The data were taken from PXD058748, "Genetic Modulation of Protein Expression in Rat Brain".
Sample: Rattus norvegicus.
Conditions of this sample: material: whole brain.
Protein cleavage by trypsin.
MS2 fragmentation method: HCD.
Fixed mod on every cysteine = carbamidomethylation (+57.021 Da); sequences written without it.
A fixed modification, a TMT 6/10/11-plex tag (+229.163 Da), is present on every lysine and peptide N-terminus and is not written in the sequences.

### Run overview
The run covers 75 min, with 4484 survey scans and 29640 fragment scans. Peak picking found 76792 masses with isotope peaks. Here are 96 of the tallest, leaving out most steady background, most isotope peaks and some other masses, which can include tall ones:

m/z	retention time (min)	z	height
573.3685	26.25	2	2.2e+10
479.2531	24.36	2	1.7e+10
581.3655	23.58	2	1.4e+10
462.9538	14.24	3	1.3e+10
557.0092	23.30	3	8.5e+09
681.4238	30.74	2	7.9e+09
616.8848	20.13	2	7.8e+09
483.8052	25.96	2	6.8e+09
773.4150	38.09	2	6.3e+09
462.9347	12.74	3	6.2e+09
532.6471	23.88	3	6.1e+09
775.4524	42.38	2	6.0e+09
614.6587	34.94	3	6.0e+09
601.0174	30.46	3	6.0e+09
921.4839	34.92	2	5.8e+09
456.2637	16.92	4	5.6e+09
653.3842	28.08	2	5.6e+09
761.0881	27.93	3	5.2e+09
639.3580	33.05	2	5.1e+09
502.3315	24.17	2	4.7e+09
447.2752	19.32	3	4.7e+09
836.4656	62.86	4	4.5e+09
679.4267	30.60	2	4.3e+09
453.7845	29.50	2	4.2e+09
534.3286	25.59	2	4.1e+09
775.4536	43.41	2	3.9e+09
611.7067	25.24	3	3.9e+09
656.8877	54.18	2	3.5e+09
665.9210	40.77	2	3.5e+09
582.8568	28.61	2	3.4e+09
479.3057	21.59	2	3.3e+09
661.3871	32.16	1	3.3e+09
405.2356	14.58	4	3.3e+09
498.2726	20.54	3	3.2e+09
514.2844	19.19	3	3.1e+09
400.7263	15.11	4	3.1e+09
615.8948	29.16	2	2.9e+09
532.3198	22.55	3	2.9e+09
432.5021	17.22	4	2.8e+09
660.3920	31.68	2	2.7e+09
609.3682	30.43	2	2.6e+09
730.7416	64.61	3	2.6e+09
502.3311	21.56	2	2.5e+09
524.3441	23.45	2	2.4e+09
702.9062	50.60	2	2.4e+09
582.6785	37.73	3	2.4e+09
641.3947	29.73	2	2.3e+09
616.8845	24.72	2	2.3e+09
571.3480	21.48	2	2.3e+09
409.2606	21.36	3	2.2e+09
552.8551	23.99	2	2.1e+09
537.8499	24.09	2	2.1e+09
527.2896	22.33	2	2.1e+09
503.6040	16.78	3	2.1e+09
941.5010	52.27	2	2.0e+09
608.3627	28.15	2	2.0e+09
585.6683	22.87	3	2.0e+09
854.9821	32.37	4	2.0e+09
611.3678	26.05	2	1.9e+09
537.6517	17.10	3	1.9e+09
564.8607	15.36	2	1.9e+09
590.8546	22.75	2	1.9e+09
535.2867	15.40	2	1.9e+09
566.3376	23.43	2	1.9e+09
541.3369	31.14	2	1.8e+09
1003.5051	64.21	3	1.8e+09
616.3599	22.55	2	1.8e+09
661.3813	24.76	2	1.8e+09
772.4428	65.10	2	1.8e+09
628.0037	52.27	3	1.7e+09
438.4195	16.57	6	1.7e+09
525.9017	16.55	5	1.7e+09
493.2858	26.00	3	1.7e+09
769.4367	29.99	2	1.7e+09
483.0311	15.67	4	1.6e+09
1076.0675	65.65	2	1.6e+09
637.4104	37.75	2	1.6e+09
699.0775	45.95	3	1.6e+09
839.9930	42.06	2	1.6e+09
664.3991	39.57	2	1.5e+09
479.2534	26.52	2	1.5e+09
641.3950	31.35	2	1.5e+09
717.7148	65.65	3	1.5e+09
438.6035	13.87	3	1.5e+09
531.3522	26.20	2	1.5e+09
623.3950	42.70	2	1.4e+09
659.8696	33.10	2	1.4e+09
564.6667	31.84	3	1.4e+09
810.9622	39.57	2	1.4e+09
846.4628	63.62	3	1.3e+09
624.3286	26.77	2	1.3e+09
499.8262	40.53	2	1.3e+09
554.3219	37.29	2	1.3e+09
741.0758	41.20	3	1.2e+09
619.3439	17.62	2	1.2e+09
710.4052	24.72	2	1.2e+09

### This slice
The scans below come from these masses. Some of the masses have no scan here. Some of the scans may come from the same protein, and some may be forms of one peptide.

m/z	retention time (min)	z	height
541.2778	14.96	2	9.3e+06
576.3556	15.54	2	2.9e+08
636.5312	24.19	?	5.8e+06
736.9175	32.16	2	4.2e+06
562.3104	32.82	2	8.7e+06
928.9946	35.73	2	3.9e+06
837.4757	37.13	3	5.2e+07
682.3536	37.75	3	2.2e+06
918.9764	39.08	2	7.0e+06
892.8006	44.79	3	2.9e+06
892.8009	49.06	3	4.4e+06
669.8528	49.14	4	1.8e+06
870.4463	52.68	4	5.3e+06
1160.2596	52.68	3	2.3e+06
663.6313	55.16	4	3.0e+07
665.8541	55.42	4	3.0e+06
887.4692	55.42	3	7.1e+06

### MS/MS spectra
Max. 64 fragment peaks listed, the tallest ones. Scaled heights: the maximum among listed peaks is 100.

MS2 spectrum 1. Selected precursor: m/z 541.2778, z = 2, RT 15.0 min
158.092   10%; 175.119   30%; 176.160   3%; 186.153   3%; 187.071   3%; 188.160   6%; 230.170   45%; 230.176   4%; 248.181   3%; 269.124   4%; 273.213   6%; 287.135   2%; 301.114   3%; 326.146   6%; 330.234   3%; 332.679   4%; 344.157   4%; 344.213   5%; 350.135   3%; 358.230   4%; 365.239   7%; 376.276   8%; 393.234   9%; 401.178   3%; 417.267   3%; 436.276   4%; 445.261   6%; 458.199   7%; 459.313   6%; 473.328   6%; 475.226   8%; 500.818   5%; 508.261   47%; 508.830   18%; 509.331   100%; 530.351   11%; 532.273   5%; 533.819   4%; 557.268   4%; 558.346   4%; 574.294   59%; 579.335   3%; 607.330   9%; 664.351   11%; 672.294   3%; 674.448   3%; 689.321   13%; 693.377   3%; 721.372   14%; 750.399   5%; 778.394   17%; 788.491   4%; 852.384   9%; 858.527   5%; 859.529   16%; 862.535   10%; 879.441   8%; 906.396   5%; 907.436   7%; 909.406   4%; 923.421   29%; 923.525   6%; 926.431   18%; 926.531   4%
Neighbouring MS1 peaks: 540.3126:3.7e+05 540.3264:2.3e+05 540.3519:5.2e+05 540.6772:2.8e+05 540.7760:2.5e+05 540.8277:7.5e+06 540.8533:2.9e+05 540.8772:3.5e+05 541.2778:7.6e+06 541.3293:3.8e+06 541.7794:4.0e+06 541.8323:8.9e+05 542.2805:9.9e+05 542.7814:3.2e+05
Sequence: YDVGGGER, confident
Source protein: Tyrosine-protein phosphatase non-receptor type 11 (Ptpn11, P41499)
Peak annotations: 175.119 y1, 475.226 y5, 574.294 y6, 689.321 y7, 393.234 b1, 508.261 b2, 607.330 b3, 664.351 b4, 721.372 b5, 778.394 b6, 907.436 b7, 158.092 y1-NH3, 287.135 y2-NH3, 344.157 y3-NH3, 401.178 y4-NH3, 458.199 y5-NH3, 557.268 y6-NH3, 672.294 y7-NH3, 365.239 a1, 579.335 a3, 693.377 a5, 750.399 a6, 879.441 a7, 532.273 precursor-H2O++, 301.114 GGGE internal, 230.170 tag ion

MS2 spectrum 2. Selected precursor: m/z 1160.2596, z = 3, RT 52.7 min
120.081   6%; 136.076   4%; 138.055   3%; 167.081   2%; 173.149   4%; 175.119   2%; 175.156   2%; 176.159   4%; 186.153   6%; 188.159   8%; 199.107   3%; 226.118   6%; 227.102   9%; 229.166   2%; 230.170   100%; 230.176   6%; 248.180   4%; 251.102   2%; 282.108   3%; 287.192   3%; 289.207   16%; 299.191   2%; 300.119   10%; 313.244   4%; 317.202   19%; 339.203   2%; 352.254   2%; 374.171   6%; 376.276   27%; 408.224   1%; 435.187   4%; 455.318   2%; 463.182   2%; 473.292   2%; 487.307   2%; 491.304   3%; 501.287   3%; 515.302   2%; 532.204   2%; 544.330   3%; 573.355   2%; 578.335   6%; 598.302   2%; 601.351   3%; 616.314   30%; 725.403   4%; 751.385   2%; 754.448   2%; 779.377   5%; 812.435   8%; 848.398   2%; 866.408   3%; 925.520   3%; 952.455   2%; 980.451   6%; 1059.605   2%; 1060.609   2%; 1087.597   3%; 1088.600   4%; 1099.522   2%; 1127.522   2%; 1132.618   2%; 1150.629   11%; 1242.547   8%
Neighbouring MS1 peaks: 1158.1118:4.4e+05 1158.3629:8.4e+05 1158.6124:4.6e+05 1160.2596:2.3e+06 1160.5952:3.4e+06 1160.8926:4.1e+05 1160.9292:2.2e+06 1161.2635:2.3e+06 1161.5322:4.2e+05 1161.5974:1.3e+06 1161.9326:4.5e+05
Sequence: SPSDYSNFDPEFLNEKPQLSFSDK, confident
Source protein: Protein kinase C delta type (Prkcd, P09215)
Peak annotations: 376.276 y1, 491.304 y2, 578.335 y3, 725.403 y4, 812.435 y5, 925.520 y6, 1150.629 y8, 754.448 y9++, 317.202 b1, 501.287 b3, 616.314 b4, 779.377 b5, 866.408 b6, 980.451 b7, 1127.522 b8, 1242.547 b9, 1132.618 y8-H2O, 598.302 b4-H2O, 848.398 b6-H2O, 289.207 a1, 473.292 a3, 751.385 a5, 952.455 a7, 1099.522 a8, 199.107 PE-CO internal, 226.118 PQ internal, 227.102 PE internal, 251.102 YS internal, 282.108 PSD-H2O internal, 300.119 PSD internal, 339.203 PQL internal, 374.171 PEF internal, 455.318 KP internal, 463.182 PSDY internal, 487.307 EK internal, 601.351 NEK internal, 120.081 Imm-F, 136.076 Imm-Y, 230.170 tag ion

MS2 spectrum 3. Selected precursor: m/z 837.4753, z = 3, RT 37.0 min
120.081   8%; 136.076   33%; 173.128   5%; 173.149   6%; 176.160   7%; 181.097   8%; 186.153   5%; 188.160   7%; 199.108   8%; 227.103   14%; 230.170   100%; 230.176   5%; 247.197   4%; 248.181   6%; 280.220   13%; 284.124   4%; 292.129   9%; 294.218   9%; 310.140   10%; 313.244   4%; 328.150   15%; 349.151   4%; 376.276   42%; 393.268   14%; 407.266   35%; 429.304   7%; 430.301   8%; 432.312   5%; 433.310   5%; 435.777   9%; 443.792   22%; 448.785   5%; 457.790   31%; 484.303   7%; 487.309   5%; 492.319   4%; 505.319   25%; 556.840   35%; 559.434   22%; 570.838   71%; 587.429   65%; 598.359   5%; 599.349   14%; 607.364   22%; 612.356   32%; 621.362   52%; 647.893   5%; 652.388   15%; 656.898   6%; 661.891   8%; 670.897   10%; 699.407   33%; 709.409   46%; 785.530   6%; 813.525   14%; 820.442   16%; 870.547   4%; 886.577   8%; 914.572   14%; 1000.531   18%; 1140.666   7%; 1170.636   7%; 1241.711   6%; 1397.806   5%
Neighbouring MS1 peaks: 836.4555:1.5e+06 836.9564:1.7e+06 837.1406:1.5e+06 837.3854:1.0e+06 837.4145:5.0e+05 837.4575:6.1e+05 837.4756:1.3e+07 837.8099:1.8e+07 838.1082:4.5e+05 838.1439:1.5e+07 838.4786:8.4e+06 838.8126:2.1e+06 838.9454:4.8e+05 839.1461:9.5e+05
Sequence: KPETPETVGIYQGFEK, confident
Source protein: Protein kinase C delta type (Prkcd, P09215)
Peak annotations: 376.276 y1, 505.319 y2, 652.388 y3, 709.409 y4, 1000.531 y6, 1170.636 y8, 587.429 b1, 294.218 b1++, 813.525 b3, 407.266 b3++, 914.572 b4, 457.790 b4++, 1140.666 b6, 570.838 b6++, 1241.711 b7, 621.362 b7++, 670.897 b8++, 1397.806 b9, 699.407 b9++, 487.309 y2-H2O, 820.442 y5-NH3, 448.785 b4-H2O++, 612.356 b7-H2O++, 661.891 b8-H2O++, 559.434 a1, 785.530 a3, 886.577 a4, 181.097 TP-H2O internal, 199.108 TP internal, 227.103 PE internal, 292.129 YQ internal, 310.140 PET-H2O internal, 328.150 PET internal, 349.151 YQG internal, 120.081 Imm-F, 136.076 Imm-Y, 230.170 tag ion

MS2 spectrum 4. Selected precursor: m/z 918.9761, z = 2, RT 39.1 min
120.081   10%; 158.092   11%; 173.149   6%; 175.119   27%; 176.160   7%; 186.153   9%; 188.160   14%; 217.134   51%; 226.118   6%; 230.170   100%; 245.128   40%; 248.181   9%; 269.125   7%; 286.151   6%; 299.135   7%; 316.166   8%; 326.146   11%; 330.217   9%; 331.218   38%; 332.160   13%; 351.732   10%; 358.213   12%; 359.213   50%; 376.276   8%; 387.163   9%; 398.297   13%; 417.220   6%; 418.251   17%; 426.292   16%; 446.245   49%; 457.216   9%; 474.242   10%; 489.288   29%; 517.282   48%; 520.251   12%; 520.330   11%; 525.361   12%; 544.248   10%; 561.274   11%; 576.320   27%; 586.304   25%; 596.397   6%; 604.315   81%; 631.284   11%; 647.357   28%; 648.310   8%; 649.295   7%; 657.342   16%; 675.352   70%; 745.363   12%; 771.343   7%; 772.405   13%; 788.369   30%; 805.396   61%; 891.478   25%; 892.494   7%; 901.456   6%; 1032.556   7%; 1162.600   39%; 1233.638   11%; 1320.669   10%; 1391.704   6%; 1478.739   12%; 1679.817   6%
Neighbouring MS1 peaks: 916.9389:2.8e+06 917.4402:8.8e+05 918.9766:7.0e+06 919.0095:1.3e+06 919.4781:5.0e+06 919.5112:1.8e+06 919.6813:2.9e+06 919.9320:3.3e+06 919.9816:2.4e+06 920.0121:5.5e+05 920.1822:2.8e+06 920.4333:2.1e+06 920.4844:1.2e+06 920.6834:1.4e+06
Sequence: ESASAPFIPFSGGGQR, confident
Source protein: Tether containing UBX domain for GLUT4 (Aspscr1, A6HLH6)
Peak annotations: 175.119 y1, 417.220 y4, 474.242 y5, 561.274 y6, 805.396 y8, 1162.600 y11, 1233.638 y12, 1320.669 y13, 1391.704 y14, 1478.739 y15, 359.213 b1, 446.245 b2, 517.282 b3, 604.315 b4, 675.352 b5, 772.405 b6, 1032.556 b8, 158.092 y1-NH3, 286.151 y2-NH3, 457.216 y5-NH3, 544.248 y6-NH3, 788.369 y8-NH3, 586.304 b4-H2O, 657.342 b5-H2O, 901.456 b7-H2O, 331.218 a1, 418.251 a2, 489.288 a3, 576.320 a4, 647.357 a5, 217.134 PF-CO internal, 245.128 PF internal, 316.166 APF internal, 332.160 PFS internal, 358.213 PFI internal, 120.081 Imm-F, 230.170 tag ion

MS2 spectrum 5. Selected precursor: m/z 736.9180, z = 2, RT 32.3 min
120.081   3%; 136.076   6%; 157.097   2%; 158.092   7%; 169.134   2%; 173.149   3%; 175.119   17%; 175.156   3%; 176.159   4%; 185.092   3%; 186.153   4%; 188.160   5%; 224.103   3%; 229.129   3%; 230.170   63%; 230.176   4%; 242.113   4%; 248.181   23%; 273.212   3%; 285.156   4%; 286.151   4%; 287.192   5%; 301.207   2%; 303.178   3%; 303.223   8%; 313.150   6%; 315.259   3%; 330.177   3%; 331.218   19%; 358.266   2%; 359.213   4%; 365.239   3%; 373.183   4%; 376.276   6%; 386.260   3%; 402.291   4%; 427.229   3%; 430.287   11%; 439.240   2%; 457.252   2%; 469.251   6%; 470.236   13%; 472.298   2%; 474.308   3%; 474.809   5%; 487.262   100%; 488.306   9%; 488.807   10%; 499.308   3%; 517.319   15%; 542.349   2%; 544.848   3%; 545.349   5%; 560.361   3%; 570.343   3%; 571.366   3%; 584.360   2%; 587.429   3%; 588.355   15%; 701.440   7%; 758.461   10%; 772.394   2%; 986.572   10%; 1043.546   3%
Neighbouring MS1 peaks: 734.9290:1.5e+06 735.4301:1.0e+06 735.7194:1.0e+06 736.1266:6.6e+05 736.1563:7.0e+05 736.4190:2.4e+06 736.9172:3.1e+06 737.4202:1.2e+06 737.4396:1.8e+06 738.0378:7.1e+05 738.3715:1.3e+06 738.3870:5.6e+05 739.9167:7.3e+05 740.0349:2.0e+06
Sequence: TVSALGLDPSGAR, confident
Source protein: WD repeat-containing protein 70 (Wdr70, Q5EB92)
Peak annotations: 175.119 y1, 303.178 y3, 487.262 y5, 772.394 y8, 1043.546 y11, 331.218 b1, 430.287 b2, 517.319 b3, 588.355 b4, 701.440 b5, 758.461 b6, 986.572 b8, 158.092 y1-NH3, 229.129 y2-NH3, 286.151 y3-NH3, 373.183 y4-NH3, 469.251 y5-H2O, 470.236 y5-NH3, 499.308 b3-H2O, 570.343 b4-H2O, 303.223 a1, 402.291 a2, 560.361 a4, 157.097 PS-CO internal, 185.092 PS internal, 224.103 PSG-H2O internal, 242.113 PSG internal, 313.150 PSGA internal, 230.170 tag ion

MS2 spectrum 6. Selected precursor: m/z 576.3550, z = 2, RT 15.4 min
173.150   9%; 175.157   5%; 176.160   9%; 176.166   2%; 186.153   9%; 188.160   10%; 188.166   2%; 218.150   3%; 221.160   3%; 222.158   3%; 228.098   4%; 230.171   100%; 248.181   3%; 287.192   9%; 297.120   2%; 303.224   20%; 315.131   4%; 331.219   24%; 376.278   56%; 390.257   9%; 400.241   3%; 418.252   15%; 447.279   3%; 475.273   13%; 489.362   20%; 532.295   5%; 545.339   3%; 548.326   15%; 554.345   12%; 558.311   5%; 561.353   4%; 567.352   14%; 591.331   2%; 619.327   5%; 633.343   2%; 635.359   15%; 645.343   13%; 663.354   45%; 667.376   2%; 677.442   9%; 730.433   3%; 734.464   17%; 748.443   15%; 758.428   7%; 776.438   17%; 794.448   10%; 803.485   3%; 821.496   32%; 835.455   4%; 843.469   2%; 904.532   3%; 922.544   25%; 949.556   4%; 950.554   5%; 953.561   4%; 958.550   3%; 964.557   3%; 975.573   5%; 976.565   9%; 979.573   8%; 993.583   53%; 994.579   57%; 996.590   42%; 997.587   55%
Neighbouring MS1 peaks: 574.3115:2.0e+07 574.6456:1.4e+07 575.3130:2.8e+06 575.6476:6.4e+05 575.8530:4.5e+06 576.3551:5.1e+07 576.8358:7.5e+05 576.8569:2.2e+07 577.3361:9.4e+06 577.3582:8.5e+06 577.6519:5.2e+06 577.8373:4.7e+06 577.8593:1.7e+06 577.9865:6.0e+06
Sequence: TSGTSLK, tentative; alternatively TSGTSIK, doubtful
The I/L forms fit the peaks equally well.
Source protein: Tether containing UBX domain for GLUT4 (Aspscr1, A6HLH6)
Peak annotations for the first candidate: 376.278 y1, 489.362 y2, 677.442 y4, 734.464 y5, 821.496 y6, 331.219 b1, 418.252 b2, 475.273 b3, 663.354 b5, 776.438 b6, 803.485 y6-H2O, 400.241 b2-H2O, 558.311 b4-H2O, 645.343 b5-H2O, 758.428 b6-H2O, 303.224 a1, 390.257 a2, 447.279 a3, 635.359 a5, 748.443 a6, 567.352 precursor-H2O++, 230.171 tag ion

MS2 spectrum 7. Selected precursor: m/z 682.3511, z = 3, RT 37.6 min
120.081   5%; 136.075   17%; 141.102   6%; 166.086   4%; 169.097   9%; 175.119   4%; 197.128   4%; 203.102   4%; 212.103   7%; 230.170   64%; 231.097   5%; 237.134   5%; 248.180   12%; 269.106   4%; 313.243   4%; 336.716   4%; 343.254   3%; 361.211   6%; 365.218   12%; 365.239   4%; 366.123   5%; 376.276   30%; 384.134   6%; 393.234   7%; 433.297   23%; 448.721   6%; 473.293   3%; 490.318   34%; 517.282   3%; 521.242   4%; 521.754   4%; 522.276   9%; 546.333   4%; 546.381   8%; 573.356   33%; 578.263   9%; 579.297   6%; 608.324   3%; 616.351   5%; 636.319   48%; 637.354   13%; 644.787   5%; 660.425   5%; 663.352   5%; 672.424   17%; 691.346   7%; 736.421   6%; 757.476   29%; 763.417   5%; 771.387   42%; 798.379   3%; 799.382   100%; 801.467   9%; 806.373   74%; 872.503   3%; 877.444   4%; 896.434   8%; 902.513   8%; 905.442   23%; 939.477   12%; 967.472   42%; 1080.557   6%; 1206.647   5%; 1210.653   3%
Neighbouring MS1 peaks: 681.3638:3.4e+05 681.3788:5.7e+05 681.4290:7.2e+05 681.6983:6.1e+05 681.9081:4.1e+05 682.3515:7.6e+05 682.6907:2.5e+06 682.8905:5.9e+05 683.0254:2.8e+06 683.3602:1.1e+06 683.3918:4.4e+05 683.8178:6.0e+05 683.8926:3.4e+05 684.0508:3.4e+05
Sequence: MCGIDVHMDPNIGK, confident
Source protein: Bridge-like lipid transfer protein family member 1 (Bltp1, F1LVK0)
Peak annotations: 376.276 y1, 433.297 y2, 546.381 y3, 660.425 y4, 757.476 y5, 872.503 y6, 361.211 b1, 521.242 b2, 578.263 b3, 691.346 b4, 806.373 b5, 905.442 b6, 521.754 b7++, 644.787 b9++, 663.352 a4, 877.444 a6, 384.134 HMD internal, 230.170 tag ion
Probably co-isolated: YEGGYPALTEVM[+15.9949]NK/3 at m/z 682.69, with 490.318 y2, 522.276 b2, 579.297 b3, 636.319 b4, 637.354 y3, 736.421 y4, 799.382 b5, 896.434 b6, 967.472 b7, 1080.557 b8

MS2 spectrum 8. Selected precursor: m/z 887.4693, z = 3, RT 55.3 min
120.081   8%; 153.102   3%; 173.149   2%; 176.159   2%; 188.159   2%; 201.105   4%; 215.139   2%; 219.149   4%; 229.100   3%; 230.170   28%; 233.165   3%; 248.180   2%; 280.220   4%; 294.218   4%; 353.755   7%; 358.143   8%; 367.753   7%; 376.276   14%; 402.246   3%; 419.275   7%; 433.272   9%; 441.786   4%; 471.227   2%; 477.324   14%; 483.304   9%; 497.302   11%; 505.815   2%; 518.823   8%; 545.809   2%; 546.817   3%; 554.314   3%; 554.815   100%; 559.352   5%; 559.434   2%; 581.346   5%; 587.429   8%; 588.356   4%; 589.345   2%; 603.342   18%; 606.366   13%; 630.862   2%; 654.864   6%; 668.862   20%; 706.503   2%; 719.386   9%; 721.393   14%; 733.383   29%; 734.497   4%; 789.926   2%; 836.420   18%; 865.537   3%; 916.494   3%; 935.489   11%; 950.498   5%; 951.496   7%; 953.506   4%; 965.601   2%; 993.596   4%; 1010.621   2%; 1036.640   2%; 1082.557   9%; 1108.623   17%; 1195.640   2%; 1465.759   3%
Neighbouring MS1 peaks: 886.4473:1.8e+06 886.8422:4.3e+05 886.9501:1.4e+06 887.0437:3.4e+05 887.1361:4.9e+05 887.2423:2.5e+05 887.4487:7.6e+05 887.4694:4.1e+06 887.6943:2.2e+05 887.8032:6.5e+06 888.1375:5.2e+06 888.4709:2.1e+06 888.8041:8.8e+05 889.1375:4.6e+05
Sequence: KFMQDPMEIFVDDETK, confident
Source protein: Spliceosome RNA helicase Ddx39b (Ddx39b, Q63413)
Peak annotations: 376.276 y1, 477.324 y2, 606.366 y3, 721.393 y4, 836.420 y5, 935.489 y6, 1082.557 y7, 1195.640 y8, 587.429 b1, 294.218 b1++, 734.497 b2, 367.753 b2++, 865.537 b3, 433.272 b3++, 993.596 b4, 497.302 b4++, 1108.623 b5, 554.815 b5++, 603.342 b6++, 668.862 b7++, 1465.759 b8, 733.383 b8++, 789.926 b9++, 588.356 y3-H2O, 589.345 y3-NH3, 545.809 b5-H2O++, 559.434 a1, 706.503 a2, 965.601 a4, 201.105 PM-CO internal, 229.100 PM internal, 358.143 PME internal, 471.227 PMEI internal, 120.081 Imm-F, 230.170 tag ion

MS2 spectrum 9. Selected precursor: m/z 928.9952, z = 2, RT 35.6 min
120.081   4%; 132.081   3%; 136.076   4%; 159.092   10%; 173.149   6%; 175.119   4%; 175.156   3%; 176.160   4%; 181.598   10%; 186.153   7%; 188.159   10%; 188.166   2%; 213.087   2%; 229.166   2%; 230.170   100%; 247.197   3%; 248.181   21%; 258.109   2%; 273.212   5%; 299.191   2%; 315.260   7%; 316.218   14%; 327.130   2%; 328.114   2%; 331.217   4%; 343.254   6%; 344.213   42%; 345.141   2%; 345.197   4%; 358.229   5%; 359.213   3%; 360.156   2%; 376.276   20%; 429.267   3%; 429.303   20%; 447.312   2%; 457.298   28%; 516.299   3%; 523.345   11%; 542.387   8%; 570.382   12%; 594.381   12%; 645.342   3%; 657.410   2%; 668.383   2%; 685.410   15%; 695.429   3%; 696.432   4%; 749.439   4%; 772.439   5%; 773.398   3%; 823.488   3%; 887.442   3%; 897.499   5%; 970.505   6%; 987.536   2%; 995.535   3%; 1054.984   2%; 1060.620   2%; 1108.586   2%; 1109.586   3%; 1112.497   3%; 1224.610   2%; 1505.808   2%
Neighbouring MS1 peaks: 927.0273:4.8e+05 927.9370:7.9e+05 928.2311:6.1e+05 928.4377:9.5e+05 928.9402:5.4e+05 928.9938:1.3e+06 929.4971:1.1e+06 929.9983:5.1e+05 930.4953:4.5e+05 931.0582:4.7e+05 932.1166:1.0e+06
Sequence: NLIDSM[+15.9949]DQTAFK, confident
Source protein: Protein kinase C delta type (Prkcd, P09215)
Peak annotations: 376.276 y1, 523.345 y2, 594.381 y3, 695.429 y4, 823.488 y5, 344.213 b1, 457.298 b2, 570.382 b3, 685.410 b4, 772.439 b5, 1108.586 y8-CH4SO, 668.383 b4-NH3, 970.505 b7-CH4SO, 316.218 a1, 429.303 a2, 542.387 a3, 657.410 a4, 327.130 DQT-H2O internal, 345.141 DQT internal, 120.081 Imm-F, 230.170 tag ion, 1109.586 y8-CH4SO isotope

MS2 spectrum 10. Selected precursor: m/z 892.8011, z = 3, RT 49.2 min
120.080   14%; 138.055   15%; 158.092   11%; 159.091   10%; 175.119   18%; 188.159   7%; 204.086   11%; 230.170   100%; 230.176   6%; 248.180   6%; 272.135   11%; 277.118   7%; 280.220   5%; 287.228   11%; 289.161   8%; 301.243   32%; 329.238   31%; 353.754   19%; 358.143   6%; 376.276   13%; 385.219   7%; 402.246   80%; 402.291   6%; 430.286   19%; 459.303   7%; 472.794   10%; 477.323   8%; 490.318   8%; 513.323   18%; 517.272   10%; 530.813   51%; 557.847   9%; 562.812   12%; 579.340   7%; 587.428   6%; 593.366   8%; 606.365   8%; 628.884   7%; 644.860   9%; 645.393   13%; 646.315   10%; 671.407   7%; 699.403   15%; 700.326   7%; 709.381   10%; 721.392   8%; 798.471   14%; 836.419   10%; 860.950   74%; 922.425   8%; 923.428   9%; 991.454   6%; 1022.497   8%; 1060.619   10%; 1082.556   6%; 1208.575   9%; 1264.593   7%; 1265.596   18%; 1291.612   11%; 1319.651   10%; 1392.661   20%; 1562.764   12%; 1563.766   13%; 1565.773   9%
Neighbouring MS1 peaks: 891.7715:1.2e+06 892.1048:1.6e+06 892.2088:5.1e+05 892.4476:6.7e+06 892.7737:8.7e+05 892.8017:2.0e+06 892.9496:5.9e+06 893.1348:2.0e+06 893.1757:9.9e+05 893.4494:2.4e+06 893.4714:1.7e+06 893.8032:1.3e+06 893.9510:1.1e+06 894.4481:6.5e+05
Compared with scan 8, the neutral mass is about 16.00 Da heavier. The peaks in common include scan 8's b1, y1, y2, y3, y4, y5 and y7. Moved by the same mass, divided by the ion's charge: that scan's b5++ to 562.812.
Sequence: KFM[+15.9949]QDPMEIFVDDETK, fairly confident
Source protein: Spliceosome RNA helicase Ddx39b (Ddx39b, Q63413)
Peak annotations: 376.276 y1, 477.323 y2, 606.365 y3, 721.392 y4, 836.419 y5, 1082.556 y7, 587.428 b1, 562.812 b5++, 1060.619 b5-CH4SO, 120.080 Imm-F, 230.170 tag ion
Probably co-isolated: VTM[+15.9949]WVFEEDIGGR/2 at m/z 892.45, with 175.119 y1, 289.161 y3, 402.246 y4, 430.286 b2, 517.272 y5, 646.315 y6, 922.425 y8

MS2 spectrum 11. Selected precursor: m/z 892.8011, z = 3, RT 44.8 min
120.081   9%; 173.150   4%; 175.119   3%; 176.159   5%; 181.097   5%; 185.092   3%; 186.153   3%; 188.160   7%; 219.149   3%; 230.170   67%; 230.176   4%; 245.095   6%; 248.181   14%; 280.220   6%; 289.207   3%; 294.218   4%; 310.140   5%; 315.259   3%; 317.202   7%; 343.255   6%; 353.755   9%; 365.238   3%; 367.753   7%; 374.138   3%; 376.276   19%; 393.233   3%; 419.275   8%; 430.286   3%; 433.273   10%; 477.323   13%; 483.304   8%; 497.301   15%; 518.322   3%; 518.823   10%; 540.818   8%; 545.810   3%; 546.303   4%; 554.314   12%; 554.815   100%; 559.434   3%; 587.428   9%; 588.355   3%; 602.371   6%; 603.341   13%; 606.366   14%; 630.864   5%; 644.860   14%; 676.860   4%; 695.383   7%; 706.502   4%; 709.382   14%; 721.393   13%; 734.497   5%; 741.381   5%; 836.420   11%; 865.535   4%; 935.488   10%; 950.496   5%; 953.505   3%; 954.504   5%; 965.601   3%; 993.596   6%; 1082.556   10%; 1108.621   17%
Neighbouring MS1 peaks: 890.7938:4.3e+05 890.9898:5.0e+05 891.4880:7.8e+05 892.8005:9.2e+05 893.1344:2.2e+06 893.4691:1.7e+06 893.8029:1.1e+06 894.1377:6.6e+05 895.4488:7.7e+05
Same precursor as scan 10, but 4 min earlier. A modification may sit on another residue here, which would move the fragments between the two sites. The peaks in common include that scan's b1, y1, y2, y3, y4, y5 and y7.
Sequence: KFMQDPM[+15.9949]EIFVDDETK, confident
Source protein: Spliceosome RNA helicase Ddx39b (Ddx39b, Q63413)
Peak annotations: 376.276 y1, 477.323 y2, 606.366 y3, 721.393 y4, 836.420 y5, 935.488 y6, 1082.556 y7, 587.428 b1, 294.218 b1++, 734.497 b2, 367.753 b2++, 865.535 b3, 433.273 b3++, 993.596 b4, 497.301 b4++, 1108.621 b5, 554.815 b5++, 603.341 b6++, 676.860 b7++, 741.381 b8++, 588.355 y3-H2O, 545.810 b5-H2O++, 546.303 b5-NH3++, 559.434 a1, 706.502 a2, 965.601 a4, 245.095 PM[+15.9949] internal, 374.138 PM[+15.9949]E internal, 120.081 Imm-F, 230.170 tag ion

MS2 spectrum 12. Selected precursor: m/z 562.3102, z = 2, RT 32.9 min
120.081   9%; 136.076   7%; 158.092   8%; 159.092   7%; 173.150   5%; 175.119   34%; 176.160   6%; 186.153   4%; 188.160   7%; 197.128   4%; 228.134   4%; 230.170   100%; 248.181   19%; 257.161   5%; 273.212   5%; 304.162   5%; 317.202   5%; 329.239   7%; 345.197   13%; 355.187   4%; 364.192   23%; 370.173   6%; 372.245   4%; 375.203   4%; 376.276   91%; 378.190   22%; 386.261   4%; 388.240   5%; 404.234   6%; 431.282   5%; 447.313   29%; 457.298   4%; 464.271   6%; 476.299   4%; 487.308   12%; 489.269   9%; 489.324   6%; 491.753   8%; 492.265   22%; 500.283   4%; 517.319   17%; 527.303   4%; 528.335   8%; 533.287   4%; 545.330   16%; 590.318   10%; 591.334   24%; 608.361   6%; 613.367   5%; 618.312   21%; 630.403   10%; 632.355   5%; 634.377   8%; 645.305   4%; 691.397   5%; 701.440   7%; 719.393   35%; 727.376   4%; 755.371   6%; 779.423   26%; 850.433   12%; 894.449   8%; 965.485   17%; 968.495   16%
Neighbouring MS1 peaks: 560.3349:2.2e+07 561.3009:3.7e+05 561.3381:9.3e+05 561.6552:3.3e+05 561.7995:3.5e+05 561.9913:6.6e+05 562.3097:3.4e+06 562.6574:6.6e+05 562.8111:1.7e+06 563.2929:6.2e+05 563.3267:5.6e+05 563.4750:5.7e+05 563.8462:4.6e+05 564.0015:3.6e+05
Sequence: DFVQMVR, confident
Source protein: Ubiquitin associated and SH3 domain containing, B (Ubash3b, A0A8I5YC04)
Peak annotations: 175.119 y1, 533.287 y4, 632.355 y5, 779.423 y6, 345.197 b1, 492.265 b2, 591.334 b3, 719.393 b4, 850.433 b5, 158.092 y1-NH3, 257.161 y2-NH3, 317.202 a1, 464.271 a2, 691.397 a4, 375.203 FVQ internal, 120.081 Imm-F, 230.170 tag ion

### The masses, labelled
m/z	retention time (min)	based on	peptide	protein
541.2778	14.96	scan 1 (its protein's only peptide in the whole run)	YDVGGGER	Ptpn11 (rests on one peptide)
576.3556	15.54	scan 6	TSGTSLK (I or L uncertain)	Aspscr1
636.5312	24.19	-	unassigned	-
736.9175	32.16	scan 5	TVSALGLDPSGAR	Wdr70
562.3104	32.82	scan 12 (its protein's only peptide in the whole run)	DFVQMVR	Ubash3b (rests on one peptide)
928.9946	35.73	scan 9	NLIDSM[+15.9949]DQTAFK	Prkcd
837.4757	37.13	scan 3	KPETPETVGIYQGFEK	Prkcd
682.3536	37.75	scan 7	MCGIDVHMDPNIGK	Bltp1
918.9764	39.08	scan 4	ESASAPFIPFSGGGQR	Aspscr1
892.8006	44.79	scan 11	KFMQDPM[+15.9949]EIFVDDETK	Ddx39b
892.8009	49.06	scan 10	KFM[+15.9949]QDPMEIFVDDETK	Ddx39b
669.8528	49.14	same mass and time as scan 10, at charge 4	KFM[+15.9949]QDPMEIFVDDETK	Ddx39b
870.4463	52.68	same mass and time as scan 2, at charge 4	SPSDYSNFDPEFLNEKPQLSFSDK	Prkcd
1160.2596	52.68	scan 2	SPSDYSNFDPEFLNEKPQLSFSDK	Prkcd
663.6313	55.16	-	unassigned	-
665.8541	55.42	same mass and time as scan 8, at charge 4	KFMQDPMEIFVDDETK	Ddx39b
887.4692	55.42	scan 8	KFMQDPMEIFVDDETK	Ddx39b

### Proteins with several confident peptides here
- Scans 2, 3 and 9: 3 peptides of Protein kinase C delta type (Prkcd, P09215). These scans cover residues 301-316 and 624-659 of its 673 residues.
- Scans 4 and 6: 2 peptides of Tether containing UBX domain for GLUT4 (Aspscr1, A6HLH6). These scans cover residues 229-235 and 252-267 of its 575 residues.